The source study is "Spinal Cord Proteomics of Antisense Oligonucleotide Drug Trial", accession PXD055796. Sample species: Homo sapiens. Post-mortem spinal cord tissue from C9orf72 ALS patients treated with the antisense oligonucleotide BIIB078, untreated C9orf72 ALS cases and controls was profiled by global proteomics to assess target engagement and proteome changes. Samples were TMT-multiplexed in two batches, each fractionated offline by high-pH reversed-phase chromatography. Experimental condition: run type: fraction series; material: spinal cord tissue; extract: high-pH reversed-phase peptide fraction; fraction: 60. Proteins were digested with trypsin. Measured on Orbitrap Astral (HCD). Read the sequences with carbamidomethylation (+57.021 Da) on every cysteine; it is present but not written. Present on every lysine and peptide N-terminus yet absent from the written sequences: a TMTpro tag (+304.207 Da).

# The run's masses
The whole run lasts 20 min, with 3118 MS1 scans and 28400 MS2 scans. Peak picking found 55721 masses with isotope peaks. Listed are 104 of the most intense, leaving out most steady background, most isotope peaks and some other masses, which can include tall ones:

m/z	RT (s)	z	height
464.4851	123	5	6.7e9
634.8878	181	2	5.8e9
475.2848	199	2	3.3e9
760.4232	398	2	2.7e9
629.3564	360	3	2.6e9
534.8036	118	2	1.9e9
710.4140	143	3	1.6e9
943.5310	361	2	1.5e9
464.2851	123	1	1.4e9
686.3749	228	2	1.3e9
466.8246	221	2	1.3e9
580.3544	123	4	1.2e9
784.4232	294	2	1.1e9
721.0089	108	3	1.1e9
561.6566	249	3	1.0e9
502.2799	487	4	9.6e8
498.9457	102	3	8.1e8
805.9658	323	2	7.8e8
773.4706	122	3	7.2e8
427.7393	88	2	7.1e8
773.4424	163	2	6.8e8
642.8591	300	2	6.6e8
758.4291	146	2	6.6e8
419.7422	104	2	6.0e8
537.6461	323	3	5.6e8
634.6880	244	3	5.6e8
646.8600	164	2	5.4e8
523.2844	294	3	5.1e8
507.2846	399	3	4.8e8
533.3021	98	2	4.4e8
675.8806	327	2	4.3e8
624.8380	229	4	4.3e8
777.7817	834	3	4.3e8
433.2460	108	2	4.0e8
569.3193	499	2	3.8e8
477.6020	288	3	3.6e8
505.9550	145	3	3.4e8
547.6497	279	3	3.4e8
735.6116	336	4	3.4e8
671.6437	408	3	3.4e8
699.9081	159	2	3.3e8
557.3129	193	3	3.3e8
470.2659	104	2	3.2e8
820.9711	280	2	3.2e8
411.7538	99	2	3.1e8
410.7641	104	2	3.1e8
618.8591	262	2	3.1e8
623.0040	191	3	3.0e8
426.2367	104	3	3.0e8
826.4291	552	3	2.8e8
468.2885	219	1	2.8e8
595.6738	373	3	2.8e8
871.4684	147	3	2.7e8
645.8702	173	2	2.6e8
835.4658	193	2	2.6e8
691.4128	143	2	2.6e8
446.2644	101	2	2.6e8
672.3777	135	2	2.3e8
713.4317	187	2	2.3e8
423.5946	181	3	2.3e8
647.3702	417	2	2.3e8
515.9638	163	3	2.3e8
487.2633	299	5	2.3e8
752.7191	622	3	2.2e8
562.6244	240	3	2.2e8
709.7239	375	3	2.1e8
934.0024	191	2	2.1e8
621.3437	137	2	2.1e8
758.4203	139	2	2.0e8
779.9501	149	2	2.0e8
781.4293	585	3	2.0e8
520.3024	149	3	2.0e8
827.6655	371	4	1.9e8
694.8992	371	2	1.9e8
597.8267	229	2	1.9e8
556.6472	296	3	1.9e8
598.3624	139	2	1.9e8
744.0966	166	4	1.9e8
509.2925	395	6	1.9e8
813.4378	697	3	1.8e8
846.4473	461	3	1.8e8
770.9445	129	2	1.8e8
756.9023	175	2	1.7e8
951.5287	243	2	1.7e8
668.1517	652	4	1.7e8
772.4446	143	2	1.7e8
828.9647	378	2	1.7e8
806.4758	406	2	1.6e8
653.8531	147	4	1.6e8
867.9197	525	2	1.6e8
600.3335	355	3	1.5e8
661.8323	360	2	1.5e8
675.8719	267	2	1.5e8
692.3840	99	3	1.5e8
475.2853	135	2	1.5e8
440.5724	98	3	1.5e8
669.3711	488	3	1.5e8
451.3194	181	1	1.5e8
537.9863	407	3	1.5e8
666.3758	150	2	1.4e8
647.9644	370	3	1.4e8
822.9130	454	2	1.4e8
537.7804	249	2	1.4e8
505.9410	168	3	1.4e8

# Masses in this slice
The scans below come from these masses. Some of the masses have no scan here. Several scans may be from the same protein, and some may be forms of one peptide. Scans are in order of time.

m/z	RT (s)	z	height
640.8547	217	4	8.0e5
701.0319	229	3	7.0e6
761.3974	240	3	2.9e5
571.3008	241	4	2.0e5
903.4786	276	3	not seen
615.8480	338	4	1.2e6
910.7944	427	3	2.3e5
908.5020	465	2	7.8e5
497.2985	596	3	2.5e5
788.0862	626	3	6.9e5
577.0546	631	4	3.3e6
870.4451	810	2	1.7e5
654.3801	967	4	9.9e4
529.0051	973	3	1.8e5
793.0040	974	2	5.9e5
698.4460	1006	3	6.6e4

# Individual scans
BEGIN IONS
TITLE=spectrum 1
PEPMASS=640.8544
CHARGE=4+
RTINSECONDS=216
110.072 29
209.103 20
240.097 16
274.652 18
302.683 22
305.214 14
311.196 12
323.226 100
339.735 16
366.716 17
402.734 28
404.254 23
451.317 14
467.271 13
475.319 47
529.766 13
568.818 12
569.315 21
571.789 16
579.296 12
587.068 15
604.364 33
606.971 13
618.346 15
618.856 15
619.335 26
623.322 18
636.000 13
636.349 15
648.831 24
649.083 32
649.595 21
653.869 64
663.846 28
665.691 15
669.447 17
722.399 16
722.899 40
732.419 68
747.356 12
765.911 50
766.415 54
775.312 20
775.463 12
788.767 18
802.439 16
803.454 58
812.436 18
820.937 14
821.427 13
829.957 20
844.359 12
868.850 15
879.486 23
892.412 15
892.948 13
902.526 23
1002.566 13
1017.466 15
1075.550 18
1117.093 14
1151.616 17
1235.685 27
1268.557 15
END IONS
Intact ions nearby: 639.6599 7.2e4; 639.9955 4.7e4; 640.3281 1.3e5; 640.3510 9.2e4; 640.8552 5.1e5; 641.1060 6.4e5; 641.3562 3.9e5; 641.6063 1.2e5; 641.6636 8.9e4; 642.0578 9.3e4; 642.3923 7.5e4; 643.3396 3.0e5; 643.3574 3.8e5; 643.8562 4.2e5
Matches:
* GIEQAVQSHAVAEEEARK | almost certain, 99%
From: MICOS complex subunit MIC60 (IMMT, Q16891)
Assigned peaks: {"451.317": "y1 +K", "339.735": "y3^2+ +AR", "404.254": "y4^2+ +E", "568.818": "y7^2+ +AEE", "1235.685": "y8 +V", "618.346": "y8^2+", "653.869": "y9^2+ +A", "722.399": "y10^2+ +H", "765.911": "y11^2+ +S", "829.957": "y12^2+ +Q", "879.486": "y13^2+ +V", "475.319": "b2 +GI", "604.364": "b3 +E", "732.419": "b4 +Q", "803.454": "b5 +A", "902.526": "b6 +V", "820.937": "y12-18^2+", "821.427": "y12-17^2+", "619.335": "b9-17^2+", "775.463": "a5", "636.349": "precursor-18^4+", "209.103": "internal HA", "110.072": "immonium H", "305.214": "whole tag", "766.415": "y11^2+ iso1"}

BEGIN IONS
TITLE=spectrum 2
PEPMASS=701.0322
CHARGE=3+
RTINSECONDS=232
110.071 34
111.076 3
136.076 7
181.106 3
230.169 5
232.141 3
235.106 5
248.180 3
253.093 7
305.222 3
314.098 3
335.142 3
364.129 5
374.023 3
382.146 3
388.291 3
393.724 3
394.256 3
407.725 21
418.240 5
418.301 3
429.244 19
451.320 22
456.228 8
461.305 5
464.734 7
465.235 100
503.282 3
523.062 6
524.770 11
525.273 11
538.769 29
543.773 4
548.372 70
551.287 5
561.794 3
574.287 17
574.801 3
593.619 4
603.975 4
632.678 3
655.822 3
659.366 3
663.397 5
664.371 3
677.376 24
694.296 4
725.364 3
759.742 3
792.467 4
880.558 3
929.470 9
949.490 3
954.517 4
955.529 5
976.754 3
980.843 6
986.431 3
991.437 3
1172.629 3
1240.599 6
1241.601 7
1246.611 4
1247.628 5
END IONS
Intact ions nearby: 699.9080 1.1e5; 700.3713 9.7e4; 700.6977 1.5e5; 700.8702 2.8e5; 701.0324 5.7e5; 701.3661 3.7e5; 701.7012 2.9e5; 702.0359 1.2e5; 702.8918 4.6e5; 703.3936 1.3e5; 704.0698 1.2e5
Matches:
* GVSEHDFAYQDPK | almost certain, 99%
From: Plexin-B1 (PLXNB1, O43157)
Assigned peaks: {"451.320": "y1 +K", "548.372": "y2 +P", "663.397": "y3 +D", "954.517": "y5 +YQ", "1172.629": "y7 +FA", "461.305": "b2 +GV", "677.376": "b4 +SE", "407.725": "b5^2+ +H", "929.470": "b6 +D", "465.235": "b6^2+", "538.769": "b7^2+ +F", "574.287": "b8^2+ +A", "655.822": "b9^2+ +Y", "659.366": "b4-18", "456.228": "b6-18^2+", "235.106": "internal AY", "253.093": "internal HD", "110.071": "immonium H", "136.076": "immonium Y", "111.076": "immonium H iso1"}

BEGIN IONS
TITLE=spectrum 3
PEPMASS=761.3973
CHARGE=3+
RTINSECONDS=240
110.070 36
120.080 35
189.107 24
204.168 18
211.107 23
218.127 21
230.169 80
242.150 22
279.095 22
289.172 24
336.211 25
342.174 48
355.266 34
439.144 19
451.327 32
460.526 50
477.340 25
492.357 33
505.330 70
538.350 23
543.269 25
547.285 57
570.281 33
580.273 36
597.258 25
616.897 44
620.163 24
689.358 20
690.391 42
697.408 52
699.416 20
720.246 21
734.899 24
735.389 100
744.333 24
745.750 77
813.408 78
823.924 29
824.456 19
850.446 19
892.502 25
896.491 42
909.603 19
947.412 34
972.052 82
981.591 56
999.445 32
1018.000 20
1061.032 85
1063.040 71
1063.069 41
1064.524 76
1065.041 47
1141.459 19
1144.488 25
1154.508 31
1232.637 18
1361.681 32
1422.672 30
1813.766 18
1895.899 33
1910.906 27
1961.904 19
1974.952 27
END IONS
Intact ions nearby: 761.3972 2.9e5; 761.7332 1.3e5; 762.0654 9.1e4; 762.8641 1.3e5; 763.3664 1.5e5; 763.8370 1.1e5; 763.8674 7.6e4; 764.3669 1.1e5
Matches:
* KEDMELDDCSK | highly likely, 90%
From: Sarcoplasmic/endoplasmic reticulum calcium ATPase 3 (ATP2A3, Q93084)
Assigned peaks: {"451.327": "y1 +K", "538.350": "y2 +S", "813.408": "y4 +DC", "981.591": "b3 +KED", "735.389": "b7^2+"}

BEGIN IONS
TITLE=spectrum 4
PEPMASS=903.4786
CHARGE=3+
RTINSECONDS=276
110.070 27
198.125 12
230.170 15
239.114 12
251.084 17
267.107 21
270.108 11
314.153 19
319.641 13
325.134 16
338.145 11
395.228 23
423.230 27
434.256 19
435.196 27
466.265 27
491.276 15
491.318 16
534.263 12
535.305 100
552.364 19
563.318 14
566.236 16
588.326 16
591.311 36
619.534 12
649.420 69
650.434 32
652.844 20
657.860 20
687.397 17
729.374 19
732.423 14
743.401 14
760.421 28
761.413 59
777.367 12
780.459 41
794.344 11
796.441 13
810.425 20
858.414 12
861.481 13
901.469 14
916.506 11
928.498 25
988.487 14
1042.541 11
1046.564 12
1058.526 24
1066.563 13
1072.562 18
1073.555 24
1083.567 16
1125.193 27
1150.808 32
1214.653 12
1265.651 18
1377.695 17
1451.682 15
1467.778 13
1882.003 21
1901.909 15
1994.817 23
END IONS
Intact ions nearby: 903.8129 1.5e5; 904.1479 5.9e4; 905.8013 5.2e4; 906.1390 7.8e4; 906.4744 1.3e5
Matches:
* ETPQPSQPPEVPAHEMPTK | almost certain, 99%
From: Centrosomal protein of 170 kDa protein B (CEP170B, Q9Y4F5)
Assigned peaks: {"552.364": "y2 +TK", "649.420": "y3 +P", "780.459": "y4 +M", "1046.564": "y6 +HE", "1214.653": "y8 +PA", "434.256": "b1 +E", "535.305": "b2 +T", "760.421": "b4 +PQ", "1072.562": "b7 +PSQ", "761.413": "y11-18^2+", "810.425": "y12-17^2+", "1377.695": "b10-18", "732.423": "a4", "338.145": "internal AHE", "435.196": "internal PAHE", "566.236": "internal PAHEM", "591.311": "internal PPEVPA", "110.070": "immonium H"}

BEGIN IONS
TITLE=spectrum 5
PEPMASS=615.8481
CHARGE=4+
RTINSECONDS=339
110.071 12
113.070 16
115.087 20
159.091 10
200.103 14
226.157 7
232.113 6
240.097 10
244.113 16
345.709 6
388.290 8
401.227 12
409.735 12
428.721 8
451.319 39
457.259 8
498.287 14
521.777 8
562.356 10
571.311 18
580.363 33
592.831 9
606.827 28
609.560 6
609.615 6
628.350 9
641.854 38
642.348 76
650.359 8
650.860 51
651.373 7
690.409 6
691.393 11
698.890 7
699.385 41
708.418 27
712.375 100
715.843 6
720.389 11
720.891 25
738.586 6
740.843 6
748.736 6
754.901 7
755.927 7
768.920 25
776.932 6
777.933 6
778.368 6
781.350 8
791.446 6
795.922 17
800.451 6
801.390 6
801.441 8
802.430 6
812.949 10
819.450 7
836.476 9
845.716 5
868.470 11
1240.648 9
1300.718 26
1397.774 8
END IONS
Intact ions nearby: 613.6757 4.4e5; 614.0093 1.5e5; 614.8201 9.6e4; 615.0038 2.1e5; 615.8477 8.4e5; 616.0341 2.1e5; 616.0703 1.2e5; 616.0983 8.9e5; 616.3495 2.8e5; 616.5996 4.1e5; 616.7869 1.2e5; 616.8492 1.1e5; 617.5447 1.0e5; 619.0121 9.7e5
Matches:
* ERPPEEVAARLAQ[Deamidated]QEK | more likely than not, 65%
* ERPPEEVAARLAQQEK with an M+1 precursor | less likely, 20%
A deamidated peptide is hard to tell from a heavier isotope of the unmodified one.
From: MICOS complex subunit MIC60 (IMMT, Q16891)
Assigned peaks, assuming the first: {"451.319": "y1 +K", "580.363": "y2 +E", "708.418": "y3 +Q", "457.259": "b5^2+", "521.777": "b6^2+ +E", "571.311": "b7^2+ +V", "606.827": "b8^2+ +A", "642.348": "b9^2+ +A", "720.389": "b10^2+ +R", "776.932": "b11^2+ +L", "690.409": "y3-18", "691.393": "y3-17", "345.709": "y3-18^2+", "819.450": "y4-18", "651.373": "y9-18^2+", "868.470": "b13-17^2+", "562.356": "a2"}

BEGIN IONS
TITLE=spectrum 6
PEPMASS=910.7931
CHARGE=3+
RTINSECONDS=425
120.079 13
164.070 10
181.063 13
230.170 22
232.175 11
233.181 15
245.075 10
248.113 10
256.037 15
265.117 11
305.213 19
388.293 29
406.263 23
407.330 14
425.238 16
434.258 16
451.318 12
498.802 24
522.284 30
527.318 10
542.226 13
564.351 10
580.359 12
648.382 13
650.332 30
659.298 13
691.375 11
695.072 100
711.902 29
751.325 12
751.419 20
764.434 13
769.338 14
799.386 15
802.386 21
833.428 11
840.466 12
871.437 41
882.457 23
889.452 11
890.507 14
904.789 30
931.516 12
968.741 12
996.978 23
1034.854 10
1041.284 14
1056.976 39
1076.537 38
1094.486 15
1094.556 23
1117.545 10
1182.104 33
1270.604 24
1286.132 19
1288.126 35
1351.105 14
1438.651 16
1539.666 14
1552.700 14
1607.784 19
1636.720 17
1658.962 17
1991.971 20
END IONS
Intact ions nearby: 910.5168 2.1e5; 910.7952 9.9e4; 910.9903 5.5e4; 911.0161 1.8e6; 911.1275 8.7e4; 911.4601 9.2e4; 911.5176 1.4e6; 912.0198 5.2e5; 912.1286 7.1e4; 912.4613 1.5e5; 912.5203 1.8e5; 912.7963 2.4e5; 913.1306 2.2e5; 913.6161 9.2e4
Matches:
* EMKPPTSQEEWEAEFQR | highly likely, 90%
From: Heme A synthase COX15 (COX15, Q7KZN9)
Assigned peaks: {"650.332": "y5", "1094.486": "y8 +EWE", "1438.651": "y11 +SQE", "1539.666": "y12 +T", "1636.720": "y13 +P", "434.258": "b1 +E", "1076.537": "b13^2+", "406.263": "a1", "904.789": "precursor-18^3+", "120.079": "immonium F", "305.213": "whole tag"}

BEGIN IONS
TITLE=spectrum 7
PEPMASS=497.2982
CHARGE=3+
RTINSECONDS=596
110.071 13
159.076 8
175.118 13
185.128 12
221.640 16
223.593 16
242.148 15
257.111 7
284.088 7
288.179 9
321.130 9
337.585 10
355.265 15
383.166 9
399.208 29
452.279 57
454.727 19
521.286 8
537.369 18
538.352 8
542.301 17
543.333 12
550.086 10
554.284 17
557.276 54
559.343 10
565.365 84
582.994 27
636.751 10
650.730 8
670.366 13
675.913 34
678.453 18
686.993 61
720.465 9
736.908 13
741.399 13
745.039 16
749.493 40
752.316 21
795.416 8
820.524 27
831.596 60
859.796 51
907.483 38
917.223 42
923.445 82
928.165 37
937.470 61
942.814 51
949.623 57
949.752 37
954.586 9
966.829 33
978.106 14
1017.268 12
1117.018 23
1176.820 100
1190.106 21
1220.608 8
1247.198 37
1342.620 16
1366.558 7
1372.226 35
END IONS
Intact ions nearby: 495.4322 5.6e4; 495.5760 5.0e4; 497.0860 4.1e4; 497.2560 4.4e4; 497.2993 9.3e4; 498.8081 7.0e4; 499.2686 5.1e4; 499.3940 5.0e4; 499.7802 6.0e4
Matches:
* FILAALSASHR | almost certain, 99%
From: Headcase protein homolog (HECA, Q9UBI9)
Assigned peaks: {"175.118": "y1 +R", "399.208": "y3 +SH", "557.276": "y5 +SA", "670.366": "y6 +L", "741.399": "y7 +A", "452.279": "b1 +F", "565.365": "b2 +I", "678.453": "b3 +L", "749.493": "b4 +A", "820.524": "b5 +A", "795.416": "y8-17", "537.369": "a2", "383.166": "internal SASH", "110.071": "immonium H"}

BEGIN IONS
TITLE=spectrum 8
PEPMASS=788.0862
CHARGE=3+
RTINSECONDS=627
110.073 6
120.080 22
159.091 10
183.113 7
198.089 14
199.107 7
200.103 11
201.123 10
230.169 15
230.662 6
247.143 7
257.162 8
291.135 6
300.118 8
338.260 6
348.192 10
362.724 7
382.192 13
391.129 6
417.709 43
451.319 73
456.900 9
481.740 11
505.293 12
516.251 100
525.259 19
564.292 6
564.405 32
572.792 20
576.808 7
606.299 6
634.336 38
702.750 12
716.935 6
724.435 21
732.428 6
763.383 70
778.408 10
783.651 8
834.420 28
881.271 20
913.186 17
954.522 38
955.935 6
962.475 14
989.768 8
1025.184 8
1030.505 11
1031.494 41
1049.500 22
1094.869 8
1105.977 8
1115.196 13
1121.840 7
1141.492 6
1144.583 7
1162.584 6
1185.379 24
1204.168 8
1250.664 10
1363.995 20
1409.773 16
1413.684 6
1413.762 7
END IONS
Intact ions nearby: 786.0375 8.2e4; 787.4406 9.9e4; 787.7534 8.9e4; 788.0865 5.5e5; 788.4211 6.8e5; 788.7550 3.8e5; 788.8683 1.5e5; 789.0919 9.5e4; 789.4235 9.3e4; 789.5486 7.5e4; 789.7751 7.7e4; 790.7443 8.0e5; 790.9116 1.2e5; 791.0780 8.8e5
Matches:
* AEEEAQSLFVTECIK | almost certain, 99%
From: Dedicator of cytokinesis protein 9 (DOCK9, Q9BZ29)
Assigned peaks: {"451.319": "y1 +K", "564.405": "y2 +I", "724.435": "y3 +C", "362.724": "y3^2+", "954.522": "y5 +TE", "505.293": "b2 +AE", "634.336": "b3 +E", "763.383": "b4 +E", "834.420": "b5 +A", "962.475": "b6 +Q", "1049.500": "b7 +S", "1162.584": "b8 +L", "1031.494": "b7-18", "1144.583": "b8-18", "183.113": "internal SL-18", "200.103": "internal AQ", "201.123": "internal SL", "247.143": "internal FV", "348.192": "internal SLF", "391.129": "internal TEC", "120.080": "immonium F"}

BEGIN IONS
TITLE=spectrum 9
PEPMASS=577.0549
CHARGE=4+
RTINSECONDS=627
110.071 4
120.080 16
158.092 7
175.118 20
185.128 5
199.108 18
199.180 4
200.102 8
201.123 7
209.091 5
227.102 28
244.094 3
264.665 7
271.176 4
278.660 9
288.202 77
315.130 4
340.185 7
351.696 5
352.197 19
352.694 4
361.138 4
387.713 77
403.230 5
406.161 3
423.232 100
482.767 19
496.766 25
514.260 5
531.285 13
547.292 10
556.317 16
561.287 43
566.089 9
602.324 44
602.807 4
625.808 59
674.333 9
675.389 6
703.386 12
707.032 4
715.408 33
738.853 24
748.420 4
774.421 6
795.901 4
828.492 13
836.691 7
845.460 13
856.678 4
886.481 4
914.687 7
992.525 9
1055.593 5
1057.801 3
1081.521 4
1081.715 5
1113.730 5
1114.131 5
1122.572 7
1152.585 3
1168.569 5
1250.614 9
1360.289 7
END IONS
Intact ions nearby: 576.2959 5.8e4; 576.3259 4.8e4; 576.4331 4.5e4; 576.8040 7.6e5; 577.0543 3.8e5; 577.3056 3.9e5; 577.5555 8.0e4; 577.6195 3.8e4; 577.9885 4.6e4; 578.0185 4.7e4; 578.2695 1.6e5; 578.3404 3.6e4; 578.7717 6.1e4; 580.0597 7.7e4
Matches:
* GGHFAAFEEPELLAQDIR with an M+1 precursor | almost certain, 99%
From: Epoxide hydrolase 1 (EPHX1, P07099)
Assigned peaks: {"175.118": "y1 +R", "288.202": "y2 +I", "403.230": "y3 +D", "531.285": "y4 +Q", "602.324": "y5 +A", "715.408": "y6 +L", "828.492": "y7 +L", "556.317": "b3 +GGH", "278.660": "b3^2+", "703.386": "b4 +F", "352.197": "b4^2+", "774.421": "b5 +A", "387.713": "b5^2+", "845.460": "b6 +A", "423.232": "b6^2+", "992.525": "b7 +F", "496.766": "b7^2+", "561.287": "b8^2+ +E", "1250.614": "b9 +E", "625.808": "b9^2+", "674.333": "b10^2+ +P", "738.853": "b11^2+ +E", "158.092": "y1-17", "271.176": "y2-17", "514.260": "y4-17", "675.389": "a4", "185.128": "internal LA", "199.108": "internal EP-28", "200.102": "internal AQ", "209.091": "internal EP-18", "227.102": "internal EP", "244.094": "internal QD", "315.130": "internal AQD", "340.185": "internal PEL", "406.161": "internal FEE", "110.071": "immonium H", "120.080": "immonium F"}

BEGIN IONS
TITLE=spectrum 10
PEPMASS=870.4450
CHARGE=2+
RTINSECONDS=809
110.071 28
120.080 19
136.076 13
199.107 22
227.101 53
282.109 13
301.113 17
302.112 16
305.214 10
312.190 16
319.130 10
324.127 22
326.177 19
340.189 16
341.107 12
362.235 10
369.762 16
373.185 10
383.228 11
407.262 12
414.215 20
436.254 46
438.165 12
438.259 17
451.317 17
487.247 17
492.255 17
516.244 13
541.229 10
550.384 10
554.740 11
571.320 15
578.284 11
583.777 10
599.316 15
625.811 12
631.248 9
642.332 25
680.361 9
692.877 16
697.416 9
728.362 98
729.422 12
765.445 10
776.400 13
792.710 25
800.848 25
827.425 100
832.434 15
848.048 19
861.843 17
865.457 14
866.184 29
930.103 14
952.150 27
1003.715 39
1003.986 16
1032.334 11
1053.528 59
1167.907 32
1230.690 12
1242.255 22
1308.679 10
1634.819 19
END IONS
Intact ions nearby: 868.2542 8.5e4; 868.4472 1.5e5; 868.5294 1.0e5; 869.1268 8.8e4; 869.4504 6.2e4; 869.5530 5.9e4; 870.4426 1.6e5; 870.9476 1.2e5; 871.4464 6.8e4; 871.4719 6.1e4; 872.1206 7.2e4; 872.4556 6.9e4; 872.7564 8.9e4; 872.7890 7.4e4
Matches:
* MYEVPELAAIQDG | almost certain, 99%
From: Ankyrin repeat and SOCS box protein 3 (ASB3, Q9Y575)
Assigned peaks: {"436.254": "b1 +M", "599.316": "b2 +Y", "728.362": "b3 +E", "827.425": "b4 +V", "1053.528": "b6 +PE", "1308.679": "b9 +LAA", "301.113": "y3-18", "571.320": "a2", "136.076": "immonium Y", "305.214": "whole tag"}

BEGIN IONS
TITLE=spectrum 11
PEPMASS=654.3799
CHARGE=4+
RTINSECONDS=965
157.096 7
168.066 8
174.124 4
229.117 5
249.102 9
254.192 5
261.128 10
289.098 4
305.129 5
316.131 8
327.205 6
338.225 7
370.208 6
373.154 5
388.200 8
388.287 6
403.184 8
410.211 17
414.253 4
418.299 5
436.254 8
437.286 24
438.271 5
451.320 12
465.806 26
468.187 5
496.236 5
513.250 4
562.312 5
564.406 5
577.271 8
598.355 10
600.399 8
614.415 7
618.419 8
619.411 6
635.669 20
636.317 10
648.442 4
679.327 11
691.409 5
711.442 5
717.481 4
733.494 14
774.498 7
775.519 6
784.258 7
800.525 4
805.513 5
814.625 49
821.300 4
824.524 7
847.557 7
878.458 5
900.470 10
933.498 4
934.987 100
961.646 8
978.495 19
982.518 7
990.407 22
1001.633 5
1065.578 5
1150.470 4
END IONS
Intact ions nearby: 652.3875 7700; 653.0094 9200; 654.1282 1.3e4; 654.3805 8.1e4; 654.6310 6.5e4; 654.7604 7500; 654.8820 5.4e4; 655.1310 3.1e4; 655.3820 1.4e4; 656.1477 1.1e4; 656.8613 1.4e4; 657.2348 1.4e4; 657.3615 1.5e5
Matches:
* ITVVGVGAVGMACAISILM[Oxidation]K | highly likely, 90%
From: L-lactate dehydrogenase A chain (LDHA, P00338)
Assigned peaks: {"451.320": "y1 +K", "598.355": "y2 +M[Oxidation]", "711.442": "y3 +L", "824.524": "y4 +I", "418.299": "b1 +I", "618.419": "b3 +TV", "717.481": "b4 +V", "774.498": "b5 +G", "1001.633": "b8 +VGA", "847.557": "y5-64", "600.399": "b3-18"}

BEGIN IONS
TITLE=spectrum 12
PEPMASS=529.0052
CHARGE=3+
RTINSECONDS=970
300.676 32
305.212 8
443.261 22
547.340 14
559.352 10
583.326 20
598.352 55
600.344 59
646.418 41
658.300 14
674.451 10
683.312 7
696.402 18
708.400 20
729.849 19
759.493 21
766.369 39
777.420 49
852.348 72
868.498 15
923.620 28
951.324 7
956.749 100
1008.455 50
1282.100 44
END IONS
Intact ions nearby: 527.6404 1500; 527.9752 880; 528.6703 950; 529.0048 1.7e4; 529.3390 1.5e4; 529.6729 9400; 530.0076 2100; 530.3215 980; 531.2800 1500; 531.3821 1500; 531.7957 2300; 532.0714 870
Matches:
* ILDLLIPLTNR | highly likely, 90%
From: Ankyrin repeat and SOCS box protein 3 (ASB3, Q9Y575)
Assigned peaks: {"600.344": "y5", "300.676": "y5^2+", "646.418": "b3 +ILD", "759.493": "b4 +L", "583.326": "y5-17", "696.402": "y6-17", "305.212": "whole tag"}

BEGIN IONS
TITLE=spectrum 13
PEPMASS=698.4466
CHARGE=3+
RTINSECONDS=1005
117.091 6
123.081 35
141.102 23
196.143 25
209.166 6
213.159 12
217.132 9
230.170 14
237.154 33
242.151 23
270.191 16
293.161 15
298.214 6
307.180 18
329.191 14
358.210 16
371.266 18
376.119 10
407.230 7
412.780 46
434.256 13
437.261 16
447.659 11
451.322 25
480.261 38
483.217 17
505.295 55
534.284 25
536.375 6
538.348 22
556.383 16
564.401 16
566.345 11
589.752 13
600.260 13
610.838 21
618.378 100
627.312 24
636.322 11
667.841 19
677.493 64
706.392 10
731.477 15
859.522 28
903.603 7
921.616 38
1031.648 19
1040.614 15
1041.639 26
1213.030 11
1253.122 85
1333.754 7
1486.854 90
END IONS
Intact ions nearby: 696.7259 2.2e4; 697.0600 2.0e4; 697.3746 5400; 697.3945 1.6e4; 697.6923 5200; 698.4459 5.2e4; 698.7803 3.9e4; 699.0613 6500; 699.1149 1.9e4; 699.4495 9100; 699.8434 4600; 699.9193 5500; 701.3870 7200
Matches:
* EALLQISIPFLLK | almost certain, 99%
From: Protein Niban 2 (NIBAN2, Q96TA1)
Assigned peaks: {"451.322": "y1 +K", "564.401": "y2 +L", "677.493": "y3 +L", "412.780": "y4^2+ +F", "921.616": "y5 +P", "434.256": "b1 +E", "505.295": "b2 +A", "618.378": "b3 +L", "731.477": "b4 +L", "859.522": "b5 +Q", "1041.639": "b7-18", "298.214": "internal ALL", "358.210": "internal IPF"}

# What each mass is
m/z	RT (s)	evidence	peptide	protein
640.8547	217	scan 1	GIEQAVQSHAVAEEEARK	IMMT
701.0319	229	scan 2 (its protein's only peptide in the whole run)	GVSEHDFAYQDPK	PLXNB1 (rests on one peptide)
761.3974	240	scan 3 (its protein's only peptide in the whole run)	KEDMELDDCSK	ATP2A3 (rests on one peptide)
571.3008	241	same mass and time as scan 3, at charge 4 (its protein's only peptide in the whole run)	KEDMELDDCSK	ATP2A3 (rests on one peptide)
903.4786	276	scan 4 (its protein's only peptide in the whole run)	ETPQPSQPPEVPAHEMPTK	CEP170B (rests on one peptide)
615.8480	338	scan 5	ERPPEEVAARLAQ[Deamidated]QEK (uncertain)	IMMT
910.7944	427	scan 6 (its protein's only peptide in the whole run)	EMKPPTSQEEWEAEFQR	COX15 (rests on one peptide)
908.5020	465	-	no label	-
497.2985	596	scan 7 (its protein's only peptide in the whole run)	FILAALSASHR	HECA (rests on one peptide)
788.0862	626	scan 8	AEEEAQSLFVTECIK	DOCK9
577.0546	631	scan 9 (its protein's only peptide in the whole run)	GGHFAAFEEPELLAQDIR with an M+1 precursor	EPHX1 (rests on one peptide)
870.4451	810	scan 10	MYEVPELAAIQDG	ASB3
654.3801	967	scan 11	ITVVGVGAVGMACAISILM[Oxidation]K	LDHA
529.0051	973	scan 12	ILDLLIPLTNR	ASB3
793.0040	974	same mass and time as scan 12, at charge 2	ILDLLIPLTNR	ASB3
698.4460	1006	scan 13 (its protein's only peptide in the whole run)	EALLQISIPFLLK	NIBAN2 (rests on one peptide)

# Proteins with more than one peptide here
- Scans 1 and 5: 2 peptides of MICOS complex subunit MIC60 (IMMT, Q16891). These scans cover residues 196-211 and 548-565 of its 758 residues.
- Scans 10 and 12: 2 peptides of Ankyrin repeat and SOCS box protein 3 (ASB3, Q9Y575). These scans cover residues 262-272 and 506-518 of its 518 residues.